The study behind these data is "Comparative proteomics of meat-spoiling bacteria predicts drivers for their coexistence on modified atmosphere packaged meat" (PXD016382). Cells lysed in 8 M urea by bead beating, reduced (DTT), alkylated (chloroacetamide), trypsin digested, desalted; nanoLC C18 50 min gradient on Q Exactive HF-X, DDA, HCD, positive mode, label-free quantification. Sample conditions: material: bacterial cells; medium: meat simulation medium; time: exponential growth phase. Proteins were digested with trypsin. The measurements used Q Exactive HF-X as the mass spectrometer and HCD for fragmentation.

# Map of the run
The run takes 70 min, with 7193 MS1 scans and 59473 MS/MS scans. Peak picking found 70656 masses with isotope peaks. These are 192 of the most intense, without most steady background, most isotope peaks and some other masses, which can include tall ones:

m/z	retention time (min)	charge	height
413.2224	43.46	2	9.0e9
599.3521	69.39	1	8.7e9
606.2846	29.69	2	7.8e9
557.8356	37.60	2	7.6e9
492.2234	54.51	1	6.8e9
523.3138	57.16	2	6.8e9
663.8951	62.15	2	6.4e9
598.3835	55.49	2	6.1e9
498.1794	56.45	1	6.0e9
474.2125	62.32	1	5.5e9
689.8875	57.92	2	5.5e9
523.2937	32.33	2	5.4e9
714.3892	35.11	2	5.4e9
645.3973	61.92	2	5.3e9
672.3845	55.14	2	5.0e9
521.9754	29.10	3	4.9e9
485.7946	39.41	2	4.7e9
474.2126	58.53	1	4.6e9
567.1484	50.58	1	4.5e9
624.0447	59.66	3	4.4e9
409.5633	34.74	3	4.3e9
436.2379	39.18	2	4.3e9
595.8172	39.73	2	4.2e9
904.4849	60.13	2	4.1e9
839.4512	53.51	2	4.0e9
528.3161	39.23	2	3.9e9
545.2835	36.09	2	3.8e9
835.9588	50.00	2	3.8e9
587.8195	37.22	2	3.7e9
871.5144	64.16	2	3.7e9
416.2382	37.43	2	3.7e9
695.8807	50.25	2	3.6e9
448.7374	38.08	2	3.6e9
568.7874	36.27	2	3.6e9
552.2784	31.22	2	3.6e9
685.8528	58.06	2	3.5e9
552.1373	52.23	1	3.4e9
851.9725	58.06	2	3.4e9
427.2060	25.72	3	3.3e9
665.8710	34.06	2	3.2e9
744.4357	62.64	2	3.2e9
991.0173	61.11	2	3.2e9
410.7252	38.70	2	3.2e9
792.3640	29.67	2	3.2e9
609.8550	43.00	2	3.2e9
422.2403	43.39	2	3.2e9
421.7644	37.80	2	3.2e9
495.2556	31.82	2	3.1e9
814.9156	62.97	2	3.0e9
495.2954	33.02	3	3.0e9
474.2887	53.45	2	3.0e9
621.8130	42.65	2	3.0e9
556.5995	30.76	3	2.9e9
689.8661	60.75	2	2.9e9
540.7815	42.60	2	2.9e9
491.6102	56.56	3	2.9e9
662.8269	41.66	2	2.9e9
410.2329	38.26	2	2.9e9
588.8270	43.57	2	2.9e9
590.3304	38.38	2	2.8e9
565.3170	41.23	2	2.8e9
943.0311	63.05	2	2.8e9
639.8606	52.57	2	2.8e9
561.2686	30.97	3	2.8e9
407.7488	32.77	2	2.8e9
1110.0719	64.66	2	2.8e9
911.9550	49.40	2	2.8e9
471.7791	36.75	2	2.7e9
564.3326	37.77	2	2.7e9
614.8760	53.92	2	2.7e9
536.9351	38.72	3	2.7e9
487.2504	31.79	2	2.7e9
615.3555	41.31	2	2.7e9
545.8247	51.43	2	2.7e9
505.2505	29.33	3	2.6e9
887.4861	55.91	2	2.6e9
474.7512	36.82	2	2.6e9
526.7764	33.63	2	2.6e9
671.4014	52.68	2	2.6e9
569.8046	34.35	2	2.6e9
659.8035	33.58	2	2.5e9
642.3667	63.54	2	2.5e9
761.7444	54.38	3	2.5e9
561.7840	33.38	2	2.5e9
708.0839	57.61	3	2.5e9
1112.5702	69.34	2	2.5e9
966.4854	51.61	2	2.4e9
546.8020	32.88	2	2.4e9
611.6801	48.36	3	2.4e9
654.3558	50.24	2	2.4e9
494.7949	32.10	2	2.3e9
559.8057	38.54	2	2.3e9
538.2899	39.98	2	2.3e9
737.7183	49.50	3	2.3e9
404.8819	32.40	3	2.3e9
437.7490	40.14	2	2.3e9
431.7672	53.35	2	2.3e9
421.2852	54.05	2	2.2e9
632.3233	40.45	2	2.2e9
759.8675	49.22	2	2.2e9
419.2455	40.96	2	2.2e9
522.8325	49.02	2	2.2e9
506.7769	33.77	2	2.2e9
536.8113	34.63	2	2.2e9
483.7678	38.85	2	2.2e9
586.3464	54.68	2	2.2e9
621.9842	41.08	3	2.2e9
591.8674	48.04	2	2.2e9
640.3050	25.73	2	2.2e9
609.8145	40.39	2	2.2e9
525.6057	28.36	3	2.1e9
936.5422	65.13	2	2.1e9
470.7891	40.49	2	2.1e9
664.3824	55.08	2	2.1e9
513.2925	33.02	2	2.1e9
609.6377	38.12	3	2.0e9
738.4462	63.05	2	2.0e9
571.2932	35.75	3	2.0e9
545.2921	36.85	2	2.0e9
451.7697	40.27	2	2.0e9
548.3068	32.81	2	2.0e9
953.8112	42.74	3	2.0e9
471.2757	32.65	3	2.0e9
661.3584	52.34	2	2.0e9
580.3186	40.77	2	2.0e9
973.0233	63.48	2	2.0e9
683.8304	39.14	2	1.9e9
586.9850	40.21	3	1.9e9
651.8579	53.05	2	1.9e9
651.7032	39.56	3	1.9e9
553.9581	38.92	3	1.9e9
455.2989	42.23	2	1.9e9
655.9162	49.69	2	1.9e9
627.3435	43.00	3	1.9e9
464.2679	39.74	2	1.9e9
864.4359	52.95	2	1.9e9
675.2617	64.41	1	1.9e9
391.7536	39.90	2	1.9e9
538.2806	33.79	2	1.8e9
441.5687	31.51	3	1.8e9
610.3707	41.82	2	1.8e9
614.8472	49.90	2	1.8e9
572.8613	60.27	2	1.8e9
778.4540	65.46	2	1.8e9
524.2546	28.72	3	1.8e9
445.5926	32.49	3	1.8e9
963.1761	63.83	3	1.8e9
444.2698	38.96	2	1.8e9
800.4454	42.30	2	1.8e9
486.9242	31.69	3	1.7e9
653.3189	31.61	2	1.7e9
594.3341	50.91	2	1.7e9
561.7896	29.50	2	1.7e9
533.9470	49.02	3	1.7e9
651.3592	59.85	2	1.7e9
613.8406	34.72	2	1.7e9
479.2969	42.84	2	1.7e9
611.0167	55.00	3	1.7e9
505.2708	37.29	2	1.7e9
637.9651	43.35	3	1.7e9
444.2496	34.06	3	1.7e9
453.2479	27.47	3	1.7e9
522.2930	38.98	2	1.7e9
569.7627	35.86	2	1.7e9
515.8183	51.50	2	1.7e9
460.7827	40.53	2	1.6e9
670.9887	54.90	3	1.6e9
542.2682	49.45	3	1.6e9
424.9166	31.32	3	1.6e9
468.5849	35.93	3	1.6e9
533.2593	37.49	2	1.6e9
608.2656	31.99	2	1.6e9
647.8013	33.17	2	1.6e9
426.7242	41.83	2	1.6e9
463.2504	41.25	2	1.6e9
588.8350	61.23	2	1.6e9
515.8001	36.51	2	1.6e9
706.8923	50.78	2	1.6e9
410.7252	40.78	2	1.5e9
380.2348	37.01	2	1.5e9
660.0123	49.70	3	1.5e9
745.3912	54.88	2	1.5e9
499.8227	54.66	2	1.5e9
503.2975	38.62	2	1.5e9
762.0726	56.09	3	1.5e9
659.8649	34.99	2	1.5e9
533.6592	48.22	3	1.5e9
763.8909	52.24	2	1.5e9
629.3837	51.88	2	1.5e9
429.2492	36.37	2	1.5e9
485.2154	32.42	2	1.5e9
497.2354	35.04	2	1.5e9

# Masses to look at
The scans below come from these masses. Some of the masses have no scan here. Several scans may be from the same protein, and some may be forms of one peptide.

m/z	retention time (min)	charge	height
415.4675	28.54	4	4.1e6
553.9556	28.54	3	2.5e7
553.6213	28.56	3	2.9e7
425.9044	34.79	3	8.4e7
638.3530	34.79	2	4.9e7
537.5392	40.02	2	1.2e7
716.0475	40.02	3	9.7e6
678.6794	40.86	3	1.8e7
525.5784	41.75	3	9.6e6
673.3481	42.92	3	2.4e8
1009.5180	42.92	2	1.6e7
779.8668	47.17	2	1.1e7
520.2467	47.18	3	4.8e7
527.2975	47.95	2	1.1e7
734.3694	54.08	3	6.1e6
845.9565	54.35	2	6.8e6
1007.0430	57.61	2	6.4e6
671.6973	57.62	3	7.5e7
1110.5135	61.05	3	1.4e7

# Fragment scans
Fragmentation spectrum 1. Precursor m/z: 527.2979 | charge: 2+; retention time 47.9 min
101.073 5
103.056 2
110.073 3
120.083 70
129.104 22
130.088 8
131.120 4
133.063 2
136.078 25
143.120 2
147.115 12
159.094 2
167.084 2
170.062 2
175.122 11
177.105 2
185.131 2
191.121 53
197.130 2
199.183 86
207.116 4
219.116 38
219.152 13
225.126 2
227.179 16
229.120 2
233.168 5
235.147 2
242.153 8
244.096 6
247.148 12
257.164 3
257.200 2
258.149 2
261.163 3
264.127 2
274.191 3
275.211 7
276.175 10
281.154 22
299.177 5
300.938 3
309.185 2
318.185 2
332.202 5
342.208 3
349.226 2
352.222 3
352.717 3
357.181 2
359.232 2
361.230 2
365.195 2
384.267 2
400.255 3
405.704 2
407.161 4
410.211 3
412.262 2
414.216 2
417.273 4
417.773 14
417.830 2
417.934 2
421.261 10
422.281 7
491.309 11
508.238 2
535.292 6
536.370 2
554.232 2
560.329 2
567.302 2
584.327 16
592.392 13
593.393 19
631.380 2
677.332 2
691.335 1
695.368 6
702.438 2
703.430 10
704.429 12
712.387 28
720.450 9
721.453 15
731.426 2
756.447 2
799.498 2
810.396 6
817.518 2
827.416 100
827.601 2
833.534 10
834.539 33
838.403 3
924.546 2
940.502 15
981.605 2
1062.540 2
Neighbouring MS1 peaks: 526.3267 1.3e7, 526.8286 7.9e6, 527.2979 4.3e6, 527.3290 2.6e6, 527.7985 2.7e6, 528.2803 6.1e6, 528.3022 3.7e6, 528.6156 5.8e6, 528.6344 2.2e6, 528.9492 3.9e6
Peak labels: 175.122 = y_1 +R | 274.191 = y_2 +V | 421.261 = y_3 +F | 584.327 = y_4 +Y | 712.387 = y_5 +Q | 827.416 = y_6 +D | 414.216 = y_6^2+ | 940.502 = y_7 +I | 227.179 = b_2 +LI | 342.208 = b_3 +D | 257.164 = y_2-NH3 | 567.302 = y_4-NH3 | 810.396 = y_6-NH3 | 199.183 = a_2 | 219.152 = internal FV-CO | 229.120 = internal ID | 244.096 = internal DQ | 247.148 = internal FV | 357.181 = internal IDQ | 407.161 = internal DQY | 410.211 = internal YFV | 554.232 = internal DQYF | 101.073 = Imm-Q | 120.083 = Imm-F | 136.078 = Imm-Y
Top hit: LIDQYFVR
How sure: 0.99
Source protein: DEAD-box ATP-dependent RNA helicase CshA (cshA, A0A5F0MT66)

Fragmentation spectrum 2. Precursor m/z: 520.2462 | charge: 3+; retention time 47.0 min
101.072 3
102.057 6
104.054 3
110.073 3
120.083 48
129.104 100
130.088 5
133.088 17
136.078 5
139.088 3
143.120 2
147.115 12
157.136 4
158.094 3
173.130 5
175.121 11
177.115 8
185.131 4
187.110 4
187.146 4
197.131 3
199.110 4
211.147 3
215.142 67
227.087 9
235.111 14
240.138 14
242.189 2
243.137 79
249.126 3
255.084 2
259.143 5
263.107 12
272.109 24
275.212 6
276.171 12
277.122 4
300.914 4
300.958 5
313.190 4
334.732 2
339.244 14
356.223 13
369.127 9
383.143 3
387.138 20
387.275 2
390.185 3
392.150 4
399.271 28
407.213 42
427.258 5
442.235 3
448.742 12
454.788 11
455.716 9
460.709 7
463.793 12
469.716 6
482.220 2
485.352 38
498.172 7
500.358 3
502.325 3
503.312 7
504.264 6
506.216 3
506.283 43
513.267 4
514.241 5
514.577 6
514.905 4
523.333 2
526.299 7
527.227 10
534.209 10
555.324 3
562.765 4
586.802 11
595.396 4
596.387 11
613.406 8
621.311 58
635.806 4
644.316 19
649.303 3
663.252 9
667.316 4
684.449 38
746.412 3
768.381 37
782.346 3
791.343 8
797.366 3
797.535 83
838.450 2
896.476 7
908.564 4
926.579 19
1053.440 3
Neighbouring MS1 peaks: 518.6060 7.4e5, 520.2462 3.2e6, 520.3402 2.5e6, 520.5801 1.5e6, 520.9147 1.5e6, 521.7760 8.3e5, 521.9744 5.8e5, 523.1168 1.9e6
Peak labels: 175.121 = y_1 +R | 276.171 = y_2 +T | 407.213 = y_3 +M | 506.283 = y_4 +V | 621.311 = y_5 +D | 768.381 = y_6 +F | 896.476 = y_7 +K | 448.742 = y_7^2+ | 513.267 = y_8^2+ +E | 586.802 = y_9^2+ +F | 644.316 = y_10^2+ +D | 272.109 = b_2 +C(+39.99)K | 387.138 = b_3 +D | 534.209 = b_4 +F | 663.252 = b_5 +E | 791.343 = b_6 +K | 469.716 = b_7^2+ +F | 1053.440 = b_8 +D | 527.227 = b_8^2+ | 158.094 = y_1-NH3 | 259.143 = y_2-NH3 | 390.185 = y_3-NH3 | 504.264 = y_8-H2O^2+ | 635.806 = y_10-NH3^2+ | 255.084 = b_2-NH3 | 369.127 = b_3-H2O | 460.709 = b_7-H2O^2+ | 506.216 = a_4 | 514.241 = precursor-H2O^3+ | 392.150 = internal DFE | 102.057 = Imm-E | 104.054 = Imm-M | 120.083 = Imm-F | 514.577 = precursor-H2O^3+ M+1
Top hit: C(+39.99)KDFEKFDVMTR
How sure: 0.75
Source protein: DEAD-box ATP-dependent RNA helicase CshA (cshA, A0A5F0MT66), if the peptide is right

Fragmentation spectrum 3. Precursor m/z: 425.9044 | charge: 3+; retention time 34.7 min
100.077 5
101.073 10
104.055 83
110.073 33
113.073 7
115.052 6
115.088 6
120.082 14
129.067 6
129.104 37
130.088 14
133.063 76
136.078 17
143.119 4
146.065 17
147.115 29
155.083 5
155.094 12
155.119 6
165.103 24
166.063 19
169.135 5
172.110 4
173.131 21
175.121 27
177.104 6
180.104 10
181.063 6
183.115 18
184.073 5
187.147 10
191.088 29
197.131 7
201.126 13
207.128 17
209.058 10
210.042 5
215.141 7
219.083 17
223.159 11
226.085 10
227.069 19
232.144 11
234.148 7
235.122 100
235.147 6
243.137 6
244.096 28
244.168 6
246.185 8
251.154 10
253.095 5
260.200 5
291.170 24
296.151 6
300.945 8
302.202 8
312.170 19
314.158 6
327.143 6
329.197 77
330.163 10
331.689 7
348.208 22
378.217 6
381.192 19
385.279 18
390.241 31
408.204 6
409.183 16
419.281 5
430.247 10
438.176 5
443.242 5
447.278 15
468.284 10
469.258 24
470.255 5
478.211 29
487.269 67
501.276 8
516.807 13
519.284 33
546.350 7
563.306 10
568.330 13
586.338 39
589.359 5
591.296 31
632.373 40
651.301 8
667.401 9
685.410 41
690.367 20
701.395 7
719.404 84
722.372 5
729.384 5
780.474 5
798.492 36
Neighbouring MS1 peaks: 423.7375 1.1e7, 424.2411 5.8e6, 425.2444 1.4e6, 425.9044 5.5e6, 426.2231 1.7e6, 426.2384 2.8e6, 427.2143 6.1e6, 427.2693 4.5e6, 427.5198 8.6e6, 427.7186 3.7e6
Peak labels: 175.121 = y_1 +R | 232.144 = y_2 +G | 329.197 = y_3 +P | 165.103 = y_3^2+ | 430.247 = y_4 +T | 487.269 = y_5 +G | 586.338 = y_6 +V | 685.410 = y_7 +V | 798.492 = y_8 +I | 468.284 = y_9^2+ +H | 516.807 = y_10^2+ +P | 244.096 = b_2 +DQ | 478.211 = b_4 +PH | 591.296 = b_5 +I | 296.151 = b_5^2+ | 690.367 = b_6 +V | 312.170 = y_3-NH3 | 469.258 = y_5-H2O | 568.330 = y_6-H2O | 667.401 = y_7-H2O | 226.085 = b_2-H2O | 227.069 = b_2-NH3 | 563.306 = a_5 | 348.208 = internal PHI | 447.278 = internal PHIV | 546.350 = internal PHIVV | 101.073 = Imm-Q | 110.073 = Imm-H
Top hit: DQPHIVVGTPGR
How sure: 0.99
Source protein: DEAD-box ATP-dependent RNA helicase CshA (cshA, A0A5F0MT66)

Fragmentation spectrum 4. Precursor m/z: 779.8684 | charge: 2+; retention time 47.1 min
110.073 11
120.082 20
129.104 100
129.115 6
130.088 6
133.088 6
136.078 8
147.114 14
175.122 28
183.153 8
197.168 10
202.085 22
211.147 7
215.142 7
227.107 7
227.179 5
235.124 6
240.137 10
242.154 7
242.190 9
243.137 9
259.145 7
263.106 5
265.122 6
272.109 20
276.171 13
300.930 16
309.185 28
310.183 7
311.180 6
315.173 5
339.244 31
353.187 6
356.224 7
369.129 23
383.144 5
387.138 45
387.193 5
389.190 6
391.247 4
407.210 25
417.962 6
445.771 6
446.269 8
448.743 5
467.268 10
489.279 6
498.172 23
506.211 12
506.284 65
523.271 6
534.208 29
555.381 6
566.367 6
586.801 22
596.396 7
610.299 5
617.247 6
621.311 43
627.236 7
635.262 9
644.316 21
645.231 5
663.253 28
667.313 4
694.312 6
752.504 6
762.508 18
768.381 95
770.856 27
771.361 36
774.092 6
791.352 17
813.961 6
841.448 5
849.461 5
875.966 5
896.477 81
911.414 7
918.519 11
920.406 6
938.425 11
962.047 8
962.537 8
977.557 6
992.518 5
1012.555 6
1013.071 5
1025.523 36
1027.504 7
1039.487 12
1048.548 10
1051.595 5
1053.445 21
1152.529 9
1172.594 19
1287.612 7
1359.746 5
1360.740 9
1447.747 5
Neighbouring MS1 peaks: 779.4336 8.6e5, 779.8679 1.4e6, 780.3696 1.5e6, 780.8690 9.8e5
Peak labels: 175.122 = y_1 +R | 276.171 = y_2 +T | 407.210 = y_3 +M | 506.284 = y_4 +V | 621.311 = y_5 +D | 768.381 = y_6 +F | 896.477 = y_7 +K | 448.743 = y_7^2+ | 1025.523 = y_8 +E | 1172.594 = y_9 +F | 586.801 = y_9^2+ | 1287.612 = y_10 +D | 644.316 = y_10^2+ | 272.109 = b_2 +C(+39.99)K | 387.138 = b_3 +D | 534.208 = b_4 +F | 663.253 = b_5 +E | 791.352 = b_6 +K | 938.425 = b_7 +F | 1053.445 = b_8 +D | 1152.529 = b_9 +V | 259.145 = y_2-NH3 | 369.129 = b_3-H2O | 920.406 = b_7-H2O | 506.211 = a_4 | 635.262 = a_5 | 770.856 = precursor-H2O^2+ | 771.361 = precursor-NH3^2+ | 263.106 = internal DF | 120.082 = Imm-F | 129.115 = Imm-R
Top hit: C(+39.99)KDFEKFDVMTR
How sure: 0.75
Source protein: DEAD-box ATP-dependent RNA helicase CshA (cshA, A0A5F0MT66), if the peptide is right

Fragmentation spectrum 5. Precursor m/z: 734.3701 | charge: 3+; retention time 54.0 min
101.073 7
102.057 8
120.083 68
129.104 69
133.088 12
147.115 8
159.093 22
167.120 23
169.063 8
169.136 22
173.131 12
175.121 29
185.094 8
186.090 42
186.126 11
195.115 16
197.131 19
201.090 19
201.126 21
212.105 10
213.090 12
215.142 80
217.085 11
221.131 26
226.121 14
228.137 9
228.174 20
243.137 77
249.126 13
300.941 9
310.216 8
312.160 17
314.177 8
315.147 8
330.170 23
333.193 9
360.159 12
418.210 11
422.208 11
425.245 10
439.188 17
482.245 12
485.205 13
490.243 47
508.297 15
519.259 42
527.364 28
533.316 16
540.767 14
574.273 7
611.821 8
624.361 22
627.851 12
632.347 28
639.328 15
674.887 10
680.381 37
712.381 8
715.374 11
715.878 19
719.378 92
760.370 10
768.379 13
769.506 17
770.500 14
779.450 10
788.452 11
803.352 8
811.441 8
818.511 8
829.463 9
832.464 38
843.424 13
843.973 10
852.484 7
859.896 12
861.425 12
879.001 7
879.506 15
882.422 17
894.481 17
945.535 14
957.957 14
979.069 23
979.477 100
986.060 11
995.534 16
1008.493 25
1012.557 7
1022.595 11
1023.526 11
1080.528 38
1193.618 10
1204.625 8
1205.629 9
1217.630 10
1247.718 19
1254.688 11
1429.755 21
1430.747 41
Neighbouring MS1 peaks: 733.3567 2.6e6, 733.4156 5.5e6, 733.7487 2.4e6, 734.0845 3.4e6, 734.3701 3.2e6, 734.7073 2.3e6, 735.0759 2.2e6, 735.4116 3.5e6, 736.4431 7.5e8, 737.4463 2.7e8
Peak labels: 175.121 = y_1 +R | 508.297 = y_4 +GYL | 768.379 = y_6 +EM | 882.422 = y_7 +N | 979.477 = y_8 +P | 490.243 = y_8^2+ | 1080.528 = y_9 +T | 540.767 = y_9^2+ | 1193.618 = y_10 +I | 574.273 = b_6 | 760.370 = b_8 +SV | 861.425 = b_9 +T | 1008.493 = b_10 +F | 611.821 = b_12^2+ +IT | 185.094 = b_4-NH3^2+ | 422.208 = b_9-H2O^2+ | 1204.625 = b_12-H2O | 101.073 = a_2 | 102.057 = Imm-E | 120.083 = Imm-F | 1205.629 = b_12-H2O M+1
Top hit: AGKEGMSVTFITPNEMGYLR
How sure: 0.99
Source protein: DEAD-box ATP-dependent RNA helicase CshA (cshA, A0A5F0MT66)

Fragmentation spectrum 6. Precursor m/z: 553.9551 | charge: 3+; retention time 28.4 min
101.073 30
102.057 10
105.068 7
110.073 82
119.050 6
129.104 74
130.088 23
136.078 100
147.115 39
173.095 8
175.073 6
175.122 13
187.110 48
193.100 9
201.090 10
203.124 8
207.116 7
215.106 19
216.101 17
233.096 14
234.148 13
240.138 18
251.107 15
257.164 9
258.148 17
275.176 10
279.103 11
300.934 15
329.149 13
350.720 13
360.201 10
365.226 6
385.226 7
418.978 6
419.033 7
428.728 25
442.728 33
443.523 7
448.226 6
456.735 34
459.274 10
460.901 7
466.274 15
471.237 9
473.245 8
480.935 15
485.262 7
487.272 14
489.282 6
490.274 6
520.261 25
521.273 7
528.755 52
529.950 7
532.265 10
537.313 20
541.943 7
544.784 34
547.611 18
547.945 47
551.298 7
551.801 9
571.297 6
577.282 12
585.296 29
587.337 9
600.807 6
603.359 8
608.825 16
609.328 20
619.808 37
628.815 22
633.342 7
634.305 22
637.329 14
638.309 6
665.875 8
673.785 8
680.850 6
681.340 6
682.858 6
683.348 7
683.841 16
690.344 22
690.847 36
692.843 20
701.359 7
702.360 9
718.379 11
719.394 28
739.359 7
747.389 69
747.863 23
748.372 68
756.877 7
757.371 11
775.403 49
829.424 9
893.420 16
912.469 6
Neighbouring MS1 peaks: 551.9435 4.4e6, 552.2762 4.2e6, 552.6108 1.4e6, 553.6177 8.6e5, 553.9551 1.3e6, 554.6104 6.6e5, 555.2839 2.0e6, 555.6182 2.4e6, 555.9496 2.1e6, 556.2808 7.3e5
Peak labels: 147.115 = y_1 +K | 275.176 = y_2 +Q | 490.274 = y_4 +SQ | 603.359 = y_5 +L | 718.379 = y_6 +D | 775.403 = y_7 +G | 912.469 = y_8 +H | 456.735 = y_8^2+ | 577.282 = b_5 | 634.305 = b_6 +G | 747.389 = b_7 +I | 442.728 = b_8^2+ +H | 471.237 = b_9^2+ +G | 528.755 = b_10^2+ +D | 585.296 = b_11^2+ +L | 628.815 = b_12^2+ +S | 692.843 = b_13^2+ +Q | 756.877 = b_14^2+ +Q | 129.104 = y_1-H2O | 130.088 = y_1-NH3 | 257.164 = y_2-H2O | 258.148 = y_2-NH3 | 385.226 = y_3-H2O | 473.245 = y_4-NH3 | 701.359 = y_6-NH3 | 448.226 = y_8-NH3^2+ | 619.808 = b_12-H2O^2+ | 683.841 = b_13-H2O^2+ | 747.863 = b_14-H2O^2+ | 748.372 = b_14-NH3^2+ | 193.100 = a_2 | 719.394 = a_7 | 547.611 = precursor-H2O^3+ | 547.945 = precursor-NH3^3+ | 173.095 = internal AE-CO | 201.090 = internal AE | 216.101 = internal SQ | 520.261 = internal YRAE | 101.073 = Imm-Q | 102.057 = Imm-E | 110.073 = Imm-H | 136.078 = Imm-Y | 702.360 = y_6-NH3 M+1
Top hit: GYRAEGIHGDLSQQK selected as M+1
How sure: 0.99
Source protein: DEAD-box ATP-dependent RNA helicase CshA (cshA, A0A5F0MT66)

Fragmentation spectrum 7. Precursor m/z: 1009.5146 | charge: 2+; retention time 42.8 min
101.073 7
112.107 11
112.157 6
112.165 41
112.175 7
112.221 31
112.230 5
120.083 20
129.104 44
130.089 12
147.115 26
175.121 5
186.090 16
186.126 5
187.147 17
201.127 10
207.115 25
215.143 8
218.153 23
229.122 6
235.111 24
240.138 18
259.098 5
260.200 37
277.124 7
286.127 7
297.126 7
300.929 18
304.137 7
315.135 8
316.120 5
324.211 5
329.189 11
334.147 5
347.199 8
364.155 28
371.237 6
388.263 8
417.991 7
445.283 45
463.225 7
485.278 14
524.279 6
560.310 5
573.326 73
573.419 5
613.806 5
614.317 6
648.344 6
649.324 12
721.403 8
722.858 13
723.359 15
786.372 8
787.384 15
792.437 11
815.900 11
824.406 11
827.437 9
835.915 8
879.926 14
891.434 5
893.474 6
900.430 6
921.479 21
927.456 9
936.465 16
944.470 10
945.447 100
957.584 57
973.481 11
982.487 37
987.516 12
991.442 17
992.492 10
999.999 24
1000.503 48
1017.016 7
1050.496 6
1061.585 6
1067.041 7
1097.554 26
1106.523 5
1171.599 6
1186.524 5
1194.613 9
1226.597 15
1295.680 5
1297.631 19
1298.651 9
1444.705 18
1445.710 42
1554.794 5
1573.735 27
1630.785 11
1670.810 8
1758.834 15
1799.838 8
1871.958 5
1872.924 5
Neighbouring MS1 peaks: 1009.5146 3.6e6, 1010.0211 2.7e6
Peak labels: 147.115 = y_1 +K | 260.200 = y_2 +I | 388.263 = y_3 +Q | 445.283 = y_4 +G | 721.403 = y_6 +FE | 792.437 = y_7 +A | 921.479 = y_8 +E | 1445.710 = y_13 | 723.359 = y_13^2+ | 893.474 = y_16^2+ +ALR | 304.137 = b_3 +MTA | 573.326 = b_5 +LR | 1097.554 = b_10 | 1226.597 = b_11 +E | 613.806 = b_11^2+ | 1297.631 = b_12 +A | 649.324 = b_12^2+ | 1444.705 = b_13 +F | 722.858 = b_13^2+ | 1573.735 = b_14 +E | 787.384 = b_14^2+ | 1630.785 = b_15 +G | 815.900 = b_15^2+ | 1758.834 = b_16 +Q | 879.926 = b_16^2+ | 936.465 = b_17^2+ +I | 129.104 = y_1-H2O | 130.089 = y_1-NH3 | 371.237 = y_3-NH3 | 286.127 = b_3-H2O | 927.456 = b_17-H2O^2+ | 1000.503 = precursor-H2O^2+ | 297.126 = internal EGQ-H2O | 315.135 = internal EGQ | 316.120 = internal DEA | 334.147 = internal FEG | 101.073 = Imm-Q | 120.083 = Imm-F
Top hit: MTALRPPTNDEAFEGQIK
How sure: 0.99
Source protein: DEAD-box ATP-dependent RNA helicase CshA (cshA, A0A5F0MT66)

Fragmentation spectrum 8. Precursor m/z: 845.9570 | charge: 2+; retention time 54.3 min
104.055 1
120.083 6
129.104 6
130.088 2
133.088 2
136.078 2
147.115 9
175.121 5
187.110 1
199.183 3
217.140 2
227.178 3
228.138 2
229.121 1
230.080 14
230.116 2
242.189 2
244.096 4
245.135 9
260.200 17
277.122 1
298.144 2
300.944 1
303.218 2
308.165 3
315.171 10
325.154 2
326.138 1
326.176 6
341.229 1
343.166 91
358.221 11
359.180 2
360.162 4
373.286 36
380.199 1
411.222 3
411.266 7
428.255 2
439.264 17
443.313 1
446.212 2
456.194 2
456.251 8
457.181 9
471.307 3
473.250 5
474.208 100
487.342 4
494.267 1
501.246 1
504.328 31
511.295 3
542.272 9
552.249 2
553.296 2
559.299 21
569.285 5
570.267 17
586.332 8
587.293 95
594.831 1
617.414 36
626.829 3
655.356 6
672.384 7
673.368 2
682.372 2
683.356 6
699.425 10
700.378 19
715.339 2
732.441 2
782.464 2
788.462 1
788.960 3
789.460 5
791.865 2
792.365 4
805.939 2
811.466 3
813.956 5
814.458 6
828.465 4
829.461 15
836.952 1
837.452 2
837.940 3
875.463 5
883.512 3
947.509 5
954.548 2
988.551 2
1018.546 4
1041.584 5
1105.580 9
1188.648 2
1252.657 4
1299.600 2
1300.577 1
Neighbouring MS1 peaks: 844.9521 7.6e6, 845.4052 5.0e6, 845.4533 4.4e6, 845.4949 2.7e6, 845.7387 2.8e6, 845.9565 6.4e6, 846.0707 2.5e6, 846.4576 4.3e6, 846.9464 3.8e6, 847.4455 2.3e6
Peak labels: 175.121 = y_1 +R | 303.218 = y_2 +K | 487.342 = y_4 +AI | 699.425 = y_6 +PD | 947.509 = y_8 +TM(+15.99) | 1018.546 = y_9 +A | 1105.580 = y_10 +S | 553.296 = y_10^2+ | 1252.657 = y_11 +F | 626.829 = y_11^2+ | 326.176 = b_3 +(-17.03)-QTL | 439.264 = b_4 +L | 586.332 = b_5 +F | 673.368 = b_6 +S | 782.464 = y_7-CH4SO | 883.512 = y_8-CH4SO | 954.548 = y_9-CH4SO | 1041.584 = y_10-CH4SO | 1188.648 = y_11-CH4SO | 594.831 = y_11-CH4SO^2+ | 308.165 = b_3-H2O | 655.356 = b_6-H2O | 411.266 = a_4 | 813.956 = precursor-CH4SO^2+ | 836.952 = precursor-H2O^2+ | 837.452 = precursor-NH3^2+ | 104.055 = Imm-M | 120.083 = Imm-F | 814.458 = precursor-CH4SO^2+ M+1
Top hit: (-17.03)-QTLLFSATM(+15.99)PDAIKR
How sure: 0.90
Source protein: DEAD-box ATP-dependent RNA helicase CshA (cshA, A0A5F0MT66)

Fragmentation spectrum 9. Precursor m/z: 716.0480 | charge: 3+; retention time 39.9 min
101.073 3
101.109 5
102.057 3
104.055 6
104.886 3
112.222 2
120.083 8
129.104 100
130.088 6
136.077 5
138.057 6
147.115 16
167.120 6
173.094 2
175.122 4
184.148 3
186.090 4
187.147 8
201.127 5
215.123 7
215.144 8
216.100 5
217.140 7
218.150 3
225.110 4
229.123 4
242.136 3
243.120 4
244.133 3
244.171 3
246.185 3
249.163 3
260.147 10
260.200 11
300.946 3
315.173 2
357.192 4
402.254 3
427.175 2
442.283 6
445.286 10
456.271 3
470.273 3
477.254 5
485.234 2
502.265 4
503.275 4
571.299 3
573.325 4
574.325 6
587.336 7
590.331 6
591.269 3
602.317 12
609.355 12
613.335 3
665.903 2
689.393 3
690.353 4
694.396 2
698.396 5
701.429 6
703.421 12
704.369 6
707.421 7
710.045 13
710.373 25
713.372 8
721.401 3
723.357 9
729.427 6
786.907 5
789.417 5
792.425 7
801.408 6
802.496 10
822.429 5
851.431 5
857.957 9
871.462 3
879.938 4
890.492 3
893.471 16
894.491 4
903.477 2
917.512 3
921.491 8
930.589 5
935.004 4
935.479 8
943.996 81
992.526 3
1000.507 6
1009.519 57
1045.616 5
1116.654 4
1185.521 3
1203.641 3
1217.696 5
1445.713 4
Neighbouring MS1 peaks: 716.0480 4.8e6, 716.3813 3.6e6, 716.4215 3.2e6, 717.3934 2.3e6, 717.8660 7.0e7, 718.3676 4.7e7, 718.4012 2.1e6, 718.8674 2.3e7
Compared with scan 7, the neutral mass is about 128.11 Da heavier. Recurring here: that scan's y_2, y_4, y_6, y_7, y_8, y_13, y_13^2+ and y_16^2+. Shifted by that mass, divided by the ion's charge: scan 7's b_5 to 701.429 (b_6 here), b_12^2+ to 713.372 (b_13^2+ here), b_13^2+ to 786.907 (b_14^2+ here), b_14^2+ to 851.431 (b_15^2+ here), b_15^2+ to 879.938 (b_16^2+ here).
Peak labels: 147.115 = y_1 +K | 260.200 = y_2 +I | 445.286 = y_4 +GQ | 574.325 = y_5 +E | 721.401 = y_6 +F | 792.425 = y_7 +A | 921.491 = y_8 +E | 1445.713 = y_13 | 723.357 = y_13^2+ | 801.408 = y_14^2+ +R | 857.957 = y_15^2+ +L | 893.471 = y_16^2+ +A | 943.996 = y_17^2+ +T | 1009.519 = y_18^2+ +M | 260.147 = b_2 +KM | 701.429 = b_6 | 613.335 = b_11^2+ | 713.372 = b_13^2+ +EA | 786.907 = b_14^2+ +F | 851.431 = b_15^2+ +E | 879.938 = b_16^2+ +G | 1000.507 = b_18^2+ +QI | 129.104 = y_1-H2O | 130.088 = y_1-NH3 | 704.369 = y_6-NH3 | 903.477 = y_8-H2O | 935.004 = y_17-H2O^2+ | 935.479 = y_17-NH3^2+ | 242.136 = b_2-H2O | 243.120 = b_2-NH3 | 101.109 = a_1 | 710.045 = precursor-H2O^3+ | 710.373 = precursor-NH3^3+ | 173.094 = internal TA | 186.090 = internal GQ | 216.100 = internal TN | 442.283 = internal TALR | 101.073 = Imm-Q | 102.057 = Imm-E | 104.055 = Imm-M | 120.083 = Imm-F
Top hit: KMTALRPPTNDEAFEGQIK
How sure: 0.99
Source protein: DEAD-box ATP-dependent RNA helicase CshA (cshA, A0A5F0MT66)

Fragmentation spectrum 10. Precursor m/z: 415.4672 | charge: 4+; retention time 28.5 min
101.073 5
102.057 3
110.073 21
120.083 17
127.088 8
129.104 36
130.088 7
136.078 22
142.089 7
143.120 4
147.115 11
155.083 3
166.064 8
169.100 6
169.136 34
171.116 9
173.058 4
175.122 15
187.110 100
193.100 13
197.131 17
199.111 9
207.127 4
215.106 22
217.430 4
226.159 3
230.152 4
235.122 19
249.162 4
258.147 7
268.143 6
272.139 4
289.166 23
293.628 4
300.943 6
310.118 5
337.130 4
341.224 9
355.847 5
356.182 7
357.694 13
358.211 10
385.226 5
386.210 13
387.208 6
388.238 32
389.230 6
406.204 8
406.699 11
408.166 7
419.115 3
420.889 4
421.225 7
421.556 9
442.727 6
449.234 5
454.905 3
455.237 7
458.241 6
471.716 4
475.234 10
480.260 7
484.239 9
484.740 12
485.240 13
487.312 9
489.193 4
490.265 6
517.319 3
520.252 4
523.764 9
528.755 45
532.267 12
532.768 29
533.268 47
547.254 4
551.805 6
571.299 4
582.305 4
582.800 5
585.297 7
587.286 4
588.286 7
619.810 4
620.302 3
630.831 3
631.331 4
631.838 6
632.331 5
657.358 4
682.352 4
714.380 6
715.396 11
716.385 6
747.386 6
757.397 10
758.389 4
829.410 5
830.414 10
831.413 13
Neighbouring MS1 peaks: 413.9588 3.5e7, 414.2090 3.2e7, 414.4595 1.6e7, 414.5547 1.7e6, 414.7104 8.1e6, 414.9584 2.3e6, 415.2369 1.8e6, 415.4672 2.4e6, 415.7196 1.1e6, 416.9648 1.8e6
Peak labels: 147.115 = y_1 +K | 490.265 = y_4 +SQQ | 480.260 = y_13^3+ | 747.386 = b_7 | 442.727 = b_8^2+ +H | 528.755 = b_10^2+ +GD | 585.297 = b_11^2+ +L | 129.104 = y_1-H2O | 130.088 = y_1-NH3 | 258.147 = y_2-NH3 | 385.226 = y_3-H2O | 386.210 = y_3-NH3 | 757.397 = y_7-H2O | 758.389 = y_7-NH3 | 533.268 = y_10-NH3^2+ | 619.810 = b_12-H2O^2+ | 620.302 = b_12-NH3^2+ | 193.100 = a_2 | 310.118 = internal HGD | 101.073 = Imm-Q | 102.057 = Imm-E | 110.073 = Imm-H | 136.078 = Imm-Y
Top hit: GYRAEGIHGDLSQQK
How sure: 0.90
Source protein: DEAD-box ATP-dependent RNA helicase CshA (cshA, A0A5F0MT66)

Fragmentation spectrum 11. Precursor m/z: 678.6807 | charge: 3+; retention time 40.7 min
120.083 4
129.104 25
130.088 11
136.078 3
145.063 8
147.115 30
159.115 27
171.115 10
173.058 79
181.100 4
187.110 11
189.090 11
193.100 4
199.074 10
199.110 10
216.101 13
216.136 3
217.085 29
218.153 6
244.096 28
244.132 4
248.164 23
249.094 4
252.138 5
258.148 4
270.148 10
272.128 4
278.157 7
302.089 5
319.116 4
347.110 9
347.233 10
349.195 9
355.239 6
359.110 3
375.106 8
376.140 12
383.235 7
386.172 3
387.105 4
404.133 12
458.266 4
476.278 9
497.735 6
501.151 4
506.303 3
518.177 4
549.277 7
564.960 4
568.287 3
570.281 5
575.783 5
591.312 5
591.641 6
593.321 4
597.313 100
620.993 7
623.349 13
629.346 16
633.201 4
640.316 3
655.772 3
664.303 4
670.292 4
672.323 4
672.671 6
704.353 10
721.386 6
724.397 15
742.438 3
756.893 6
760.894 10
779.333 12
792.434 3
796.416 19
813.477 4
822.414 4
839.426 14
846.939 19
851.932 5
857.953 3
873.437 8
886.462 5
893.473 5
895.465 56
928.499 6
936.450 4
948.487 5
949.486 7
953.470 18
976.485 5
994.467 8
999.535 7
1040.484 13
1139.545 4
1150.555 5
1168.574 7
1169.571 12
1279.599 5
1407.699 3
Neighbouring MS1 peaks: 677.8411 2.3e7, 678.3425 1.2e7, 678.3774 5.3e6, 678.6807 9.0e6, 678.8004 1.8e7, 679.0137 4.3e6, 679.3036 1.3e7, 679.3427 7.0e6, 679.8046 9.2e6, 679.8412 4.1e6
Against scan 7, the neutral mass is about 16.01 Da heavier. The peaks in common include that scan's y_1, y_7 and y_16^2+.
Peak labels: 147.115 = y_1 +K | 792.434 = y_7 | 1150.555 = y_10 +NDE | 575.783 = y_10^2+ | 857.953 = y_15^2+ | 893.473 = y_16^2+ +A | 249.094 = b_2 +M(+15.99)T | 129.104 = y_1-H2O | 130.088 = y_1-NH3 | 672.671 = precursor-H2O^3+ | 120.083 = Imm-F
Top hit: M(+15.99)TALRPPTNDEAFEGQIK
How sure: 0.90
Source protein: DEAD-box ATP-dependent RNA helicase CshA (cshA, A0A5F0MT66)

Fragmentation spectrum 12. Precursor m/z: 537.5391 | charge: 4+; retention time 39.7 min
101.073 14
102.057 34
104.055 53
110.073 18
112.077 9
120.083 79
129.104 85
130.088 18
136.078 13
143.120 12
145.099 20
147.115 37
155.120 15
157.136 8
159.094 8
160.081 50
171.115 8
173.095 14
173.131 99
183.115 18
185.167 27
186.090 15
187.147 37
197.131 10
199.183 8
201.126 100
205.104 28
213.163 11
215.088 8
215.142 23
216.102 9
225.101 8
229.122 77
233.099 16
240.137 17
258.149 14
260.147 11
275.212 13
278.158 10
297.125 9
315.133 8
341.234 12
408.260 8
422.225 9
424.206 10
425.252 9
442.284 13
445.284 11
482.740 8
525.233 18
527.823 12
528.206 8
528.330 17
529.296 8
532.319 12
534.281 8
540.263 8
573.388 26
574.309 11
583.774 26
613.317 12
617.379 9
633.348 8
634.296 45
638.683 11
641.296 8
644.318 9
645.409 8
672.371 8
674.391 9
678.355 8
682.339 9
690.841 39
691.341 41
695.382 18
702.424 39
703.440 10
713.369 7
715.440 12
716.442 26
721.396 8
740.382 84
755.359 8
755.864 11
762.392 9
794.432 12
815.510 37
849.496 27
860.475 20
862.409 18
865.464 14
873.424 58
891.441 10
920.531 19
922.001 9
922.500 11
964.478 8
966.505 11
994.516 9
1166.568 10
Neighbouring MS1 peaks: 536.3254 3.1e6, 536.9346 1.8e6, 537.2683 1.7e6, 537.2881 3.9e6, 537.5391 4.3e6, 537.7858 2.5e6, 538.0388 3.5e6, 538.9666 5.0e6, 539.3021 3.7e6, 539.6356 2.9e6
Peak labels: no ion series assigned
Top hit: unidentified

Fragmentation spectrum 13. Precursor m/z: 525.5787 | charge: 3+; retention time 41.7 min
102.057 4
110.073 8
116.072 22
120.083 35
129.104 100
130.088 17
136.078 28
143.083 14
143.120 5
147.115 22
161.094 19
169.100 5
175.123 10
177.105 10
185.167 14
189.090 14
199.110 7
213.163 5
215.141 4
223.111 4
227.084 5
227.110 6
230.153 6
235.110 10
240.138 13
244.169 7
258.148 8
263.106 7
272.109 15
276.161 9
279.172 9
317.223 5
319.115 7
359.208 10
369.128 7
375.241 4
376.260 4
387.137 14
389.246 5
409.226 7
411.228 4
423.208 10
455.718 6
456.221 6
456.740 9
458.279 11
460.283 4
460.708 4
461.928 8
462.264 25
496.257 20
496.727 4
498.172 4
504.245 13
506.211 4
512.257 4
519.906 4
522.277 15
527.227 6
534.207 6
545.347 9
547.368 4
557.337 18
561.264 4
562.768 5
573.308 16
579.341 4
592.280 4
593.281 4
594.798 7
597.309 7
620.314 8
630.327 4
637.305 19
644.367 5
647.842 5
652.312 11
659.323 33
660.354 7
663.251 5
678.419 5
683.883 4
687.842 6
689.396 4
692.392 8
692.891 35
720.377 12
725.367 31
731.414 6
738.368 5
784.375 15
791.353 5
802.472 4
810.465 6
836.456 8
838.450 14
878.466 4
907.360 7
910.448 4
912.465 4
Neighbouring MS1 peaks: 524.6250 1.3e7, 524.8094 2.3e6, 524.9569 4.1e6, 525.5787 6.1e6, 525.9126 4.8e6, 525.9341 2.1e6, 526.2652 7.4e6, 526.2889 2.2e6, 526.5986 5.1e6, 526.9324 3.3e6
Peak labels: 175.123 = y_1 +R | 423.208 = y_3 +M(+15.99)T | 522.277 = y_4 +V | 637.305 = y_5 +D | 784.375 = y_6 +F | 912.465 = y_7 +K | 456.740 = y_7^2+ | 594.798 = y_9^2+ +FE | 652.312 = y_10^2+ +D | 272.109 = b_2 +C(+39.99)K | 387.137 = b_3 +D | 534.207 = b_4 +F | 663.251 = b_5 +E | 791.353 = b_6 +K | 527.227 = b_8^2+ +FD | 359.208 = y_3-CH4SO | 458.279 = y_4-CH4SO | 573.308 = y_5-CH4SO | 720.377 = y_6-CH4SO | 512.257 = y_8-H2O^2+ | 620.314 = y_10-CH4SO^2+ | 369.128 = b_3-H2O | 460.708 = b_7-H2O^2+ | 506.211 = a_4 | 504.245 = precursor-CH4SO^3+ | 519.906 = precursor-NH3^3+ | 102.057 = Imm-E | 120.083 = Imm-F
Top hit: C(+39.99)KDFEKFDVM(+15.99)TR
How sure: 0.75
Source protein: DEAD-box ATP-dependent RNA helicase CshA (cshA, A0A5F0MT66), if the peptide is right

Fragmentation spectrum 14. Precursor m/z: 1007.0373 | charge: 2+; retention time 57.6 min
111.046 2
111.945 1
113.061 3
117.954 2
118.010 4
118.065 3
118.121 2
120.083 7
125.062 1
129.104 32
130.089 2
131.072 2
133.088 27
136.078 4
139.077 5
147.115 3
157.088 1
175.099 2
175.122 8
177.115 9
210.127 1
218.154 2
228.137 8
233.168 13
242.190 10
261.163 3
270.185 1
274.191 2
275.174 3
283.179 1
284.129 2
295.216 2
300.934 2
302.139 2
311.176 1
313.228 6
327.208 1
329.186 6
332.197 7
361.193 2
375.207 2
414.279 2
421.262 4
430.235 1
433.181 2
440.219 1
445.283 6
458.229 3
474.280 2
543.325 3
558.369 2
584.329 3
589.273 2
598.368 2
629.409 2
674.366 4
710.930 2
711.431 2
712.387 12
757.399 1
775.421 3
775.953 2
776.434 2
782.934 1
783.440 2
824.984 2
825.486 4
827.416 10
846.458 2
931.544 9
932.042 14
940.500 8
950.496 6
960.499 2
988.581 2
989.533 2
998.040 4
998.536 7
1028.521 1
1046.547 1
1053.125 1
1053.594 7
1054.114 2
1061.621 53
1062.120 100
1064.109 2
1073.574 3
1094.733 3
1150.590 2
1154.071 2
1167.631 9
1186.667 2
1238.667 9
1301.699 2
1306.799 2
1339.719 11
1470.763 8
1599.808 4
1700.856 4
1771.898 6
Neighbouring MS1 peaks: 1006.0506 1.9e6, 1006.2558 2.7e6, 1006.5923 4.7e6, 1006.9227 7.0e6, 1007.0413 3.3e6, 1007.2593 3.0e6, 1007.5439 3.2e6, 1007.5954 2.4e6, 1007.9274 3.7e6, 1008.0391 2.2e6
Compared with scan 1, the neutral mass is about 959.48 Da heavier. Recurring here: that scan's y_1, y_2, y_3, y_4, y_5, y_6 and y_7. Shifted by that mass: that scan's b_2 to 1186.667 (b_11 here), b_3 to 1301.699 (b_12 here).
Peak labels: 175.122 = y_1 +R | 274.191 = y_2 +V | 421.262 = y_3 +F | 584.329 = y_4 +Y | 712.387 = y_5 +Q | 827.416 = y_6 +D | 940.500 = y_7 +I | 1053.594 = y_8 +L | 1167.631 = y_9 +N | 1238.667 = y_10 +A | 1339.719 = y_11 +T | 1470.763 = y_12 +M | 1599.808 = y_13 +E | 1700.856 = y_14 +T | 1771.898 = y_15 +A | 950.496 = y_16^2+ +K | 242.190 = b_2 +IK | 313.228 = b_3 +A | 414.279 = b_4 +T | 543.325 = b_5 +E | 674.366 = b_6 +M | 846.458 = b_8 +TA | 960.499 = b_9 +N | 1073.574 = b_10 +L | 1186.667 = b_11 +I | 1301.699 = b_12 +D | 295.216 = b_3-H2O | 757.399 = b_7-H2O | 998.040 = precursor-H2O^2+ | 998.536 = precursor-NH3^2+ | 284.129 = internal ATE-H2O | 302.139 = internal ATE | 430.235 = internal KATE | 433.181 = internal ATEM | 120.083 = Imm-F | 136.078 = Imm-Y
Top hit: IKATEMTANLIDQYFVR
How sure: 0.99
Source protein: DEAD-box ATP-dependent RNA helicase CshA (cshA, A0A5F0MT66)

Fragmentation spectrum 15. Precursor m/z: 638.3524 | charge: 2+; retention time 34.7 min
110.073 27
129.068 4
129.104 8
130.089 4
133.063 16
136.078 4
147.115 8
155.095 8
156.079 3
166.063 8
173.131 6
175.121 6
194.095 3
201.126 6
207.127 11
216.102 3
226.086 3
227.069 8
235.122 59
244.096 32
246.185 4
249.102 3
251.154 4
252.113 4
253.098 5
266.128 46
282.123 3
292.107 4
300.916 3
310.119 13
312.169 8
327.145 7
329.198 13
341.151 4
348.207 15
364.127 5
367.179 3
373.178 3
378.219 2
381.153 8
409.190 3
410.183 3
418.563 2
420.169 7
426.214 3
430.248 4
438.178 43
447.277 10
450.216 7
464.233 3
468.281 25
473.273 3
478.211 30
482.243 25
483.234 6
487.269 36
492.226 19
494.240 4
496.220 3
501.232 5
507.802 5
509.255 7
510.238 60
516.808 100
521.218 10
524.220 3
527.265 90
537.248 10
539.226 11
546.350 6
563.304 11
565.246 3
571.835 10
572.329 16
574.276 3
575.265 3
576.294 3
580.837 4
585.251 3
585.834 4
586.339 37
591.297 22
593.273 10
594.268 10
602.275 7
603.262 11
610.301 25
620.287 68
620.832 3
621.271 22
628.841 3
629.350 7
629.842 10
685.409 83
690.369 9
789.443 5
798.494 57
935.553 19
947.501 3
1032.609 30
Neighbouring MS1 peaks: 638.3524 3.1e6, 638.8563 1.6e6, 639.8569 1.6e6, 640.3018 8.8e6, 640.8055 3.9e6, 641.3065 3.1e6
Same neutral mass as scan 3, at another charge and at about the same time. Shared peaks include scan 3's y_3, y_4, y_5, y_6, y_7, y_8, y_9^2+ and y_10^2+.
Peak labels: 175.121 = y_1 +R | 329.198 = y_3 +PG | 430.248 = y_4 +T | 487.269 = y_5 +G | 586.339 = y_6 +V | 685.409 = y_7 +V | 798.494 = y_8 +I | 935.553 = y_9 +H | 468.281 = y_9^2+ | 1032.609 = y_10 +P | 516.808 = y_10^2+ | 580.837 = y_11^2+ +Q | 244.096 = b_2 +DQ | 341.151 = b_3 +P | 478.211 = b_4 +H | 591.297 = b_5 +I | 690.369 = b_6 +V | 789.443 = b_7 +V | 947.501 = b_9 +GT | 312.169 = y_3-NH3 | 507.802 = y_10-H2O^2+ | 571.835 = y_11-H2O^2+ | 572.329 = y_11-NH3^2+ | 226.086 = b_2-H2O | 227.069 = b_2-NH3 | 216.102 = a_2 | 450.216 = a_4 | 563.304 = a_5 | 629.350 = precursor-H2O^2+ | 629.842 = precursor-NH3^2+ | 207.127 = internal PH-CO | 235.122 = internal PH | 251.154 = internal HI | 348.207 = internal PHI | 447.277 = internal PHIV | 546.350 = internal PHIVV | 110.073 = Imm-H
Top hit: DQPHIVVGTPGR
How sure: 0.99
Source protein: DEAD-box ATP-dependent RNA helicase CshA (cshA, A0A5F0MT66)

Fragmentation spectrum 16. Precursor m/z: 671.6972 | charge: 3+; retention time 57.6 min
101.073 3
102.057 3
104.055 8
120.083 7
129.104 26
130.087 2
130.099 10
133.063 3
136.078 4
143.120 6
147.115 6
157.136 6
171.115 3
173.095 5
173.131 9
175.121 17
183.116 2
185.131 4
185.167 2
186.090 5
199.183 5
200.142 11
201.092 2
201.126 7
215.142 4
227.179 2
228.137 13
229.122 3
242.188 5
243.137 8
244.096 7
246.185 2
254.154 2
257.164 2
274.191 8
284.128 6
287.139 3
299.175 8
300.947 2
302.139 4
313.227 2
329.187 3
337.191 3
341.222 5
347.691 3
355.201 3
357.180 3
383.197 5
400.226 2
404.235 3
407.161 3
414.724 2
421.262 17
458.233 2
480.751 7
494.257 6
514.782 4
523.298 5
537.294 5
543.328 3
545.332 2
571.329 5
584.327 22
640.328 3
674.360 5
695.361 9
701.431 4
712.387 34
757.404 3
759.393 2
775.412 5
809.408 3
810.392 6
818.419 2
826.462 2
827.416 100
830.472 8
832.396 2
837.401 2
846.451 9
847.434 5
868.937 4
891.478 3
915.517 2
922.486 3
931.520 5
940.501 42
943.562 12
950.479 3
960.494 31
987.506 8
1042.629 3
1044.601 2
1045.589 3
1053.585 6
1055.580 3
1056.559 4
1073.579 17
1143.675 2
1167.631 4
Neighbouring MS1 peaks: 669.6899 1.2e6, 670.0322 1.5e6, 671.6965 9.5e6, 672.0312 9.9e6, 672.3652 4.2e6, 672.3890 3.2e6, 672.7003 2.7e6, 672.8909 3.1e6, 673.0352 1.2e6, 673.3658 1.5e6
Same neutral mass as scan 14, in a different charge state and at about the same time. Shared peaks include that scan's y_2, y_3, y_4, y_5, y_6, y_7, y_8 and y_9.
Peak labels: 175.121 = y_1 +R | 274.191 = y_2 +V | 421.262 = y_3 +F | 584.327 = y_4 +Y | 712.387 = y_5 +Q | 827.416 = y_6 +D | 940.501 = y_7 +I | 1053.585 = y_8 +L | 1167.631 = y_9 +N | 242.188 = b_2 +IK | 313.227 = b_3 +A | 674.360 = b_6 +TEM | 775.412 = b_7 +T | 846.451 = b_8 +A | 960.494 = b_9 +N | 480.751 = b_9^2+ | 1073.579 = b_10 +L | 537.294 = b_10^2+ | 257.164 = y_2-NH3 | 404.235 = y_3-NH3 | 695.361 = y_5-NH3 | 809.408 = y_6-H2O | 810.392 = y_6-NH3 | 922.486 = y_7-H2O | 757.404 = b_7-H2O | 414.724 = b_8-H2O^2+ | 1056.559 = b_10-NH3 | 1045.589 = a_10 | 173.095 = internal AT | 186.090 = internal AN | 199.183 = internal LI-CO | 200.142 = internal KA | 201.126 = internal ID-CO | 227.179 = internal LI | 228.137 = internal NL | 229.122 = internal ID | 244.096 = internal DQ | 284.128 = internal ATE-H2O | 287.139 = internal TAN | 299.175 = internal ANL | 302.139 = internal ATE | 341.222 = internal NLI | 357.180 = internal IDQ | 400.226 = internal TANL | 407.161 = internal DQY | 101.073 = Imm-Q | 102.057 = Imm-E | 104.055 = Imm-M | 120.083 = Imm-F | 136.078 = Imm-Y
Top hit: IKATEMTANLIDQYFVR
How sure: 0.98
Source protein: DEAD-box ATP-dependent RNA helicase CshA (cshA, A0A5F0MT66)

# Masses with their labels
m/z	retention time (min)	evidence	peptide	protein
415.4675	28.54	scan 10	GYRAEGIHGDLSQQK	cshA
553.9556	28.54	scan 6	GYRAEGIHGDLSQQK selected as M+1	cshA
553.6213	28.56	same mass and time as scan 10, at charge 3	GYRAEGIHGDLSQQK	cshA
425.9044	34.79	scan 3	DQPHIVVGTPGR	cshA
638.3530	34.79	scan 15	DQPHIVVGTPGR	cshA
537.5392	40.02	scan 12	unknown	-
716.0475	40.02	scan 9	KMTALRPPTNDEAFEGQIK	cshA
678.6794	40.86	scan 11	M(+15.99)TALRPPTNDEAFEGQIK	cshA
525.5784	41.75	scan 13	C(+39.99)KDFEKFDVM(+15.99)TR (uncertain)	cshA, if the peptide is right
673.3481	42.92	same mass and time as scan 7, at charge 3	MTALRPPTNDEAFEGQIK	cshA
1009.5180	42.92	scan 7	MTALRPPTNDEAFEGQIK	cshA
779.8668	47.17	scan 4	C(+39.99)KDFEKFDVMTR (uncertain)	cshA, if the peptide is right
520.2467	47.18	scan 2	C(+39.99)KDFEKFDVMTR (uncertain)	cshA, if the peptide is right
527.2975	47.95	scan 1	LIDQYFVR	cshA
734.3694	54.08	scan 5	AGKEGMSVTFITPNEMGYLR	cshA
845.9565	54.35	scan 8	(-17.03)-QTLLFSATM(+15.99)PDAIKR	cshA
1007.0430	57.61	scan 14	IKATEMTANLIDQYFVR	cshA
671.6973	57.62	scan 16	IKATEMTANLIDQYFVR	cshA
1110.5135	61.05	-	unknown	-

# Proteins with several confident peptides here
- Scans 1, 3, 5, 6, 7, 8, 9, 10, 11, 14, 15 and 16: 8 peptides of DEAD-box ATP-dependent RNA helicase CshA (cshA, A0A5F0MT66). These scans cover residues 123-134, 181-195, 209-225, 268-282, 338-357 and 366-384 of its 544 residues. Scans 2, 4 and 13 may belong here too.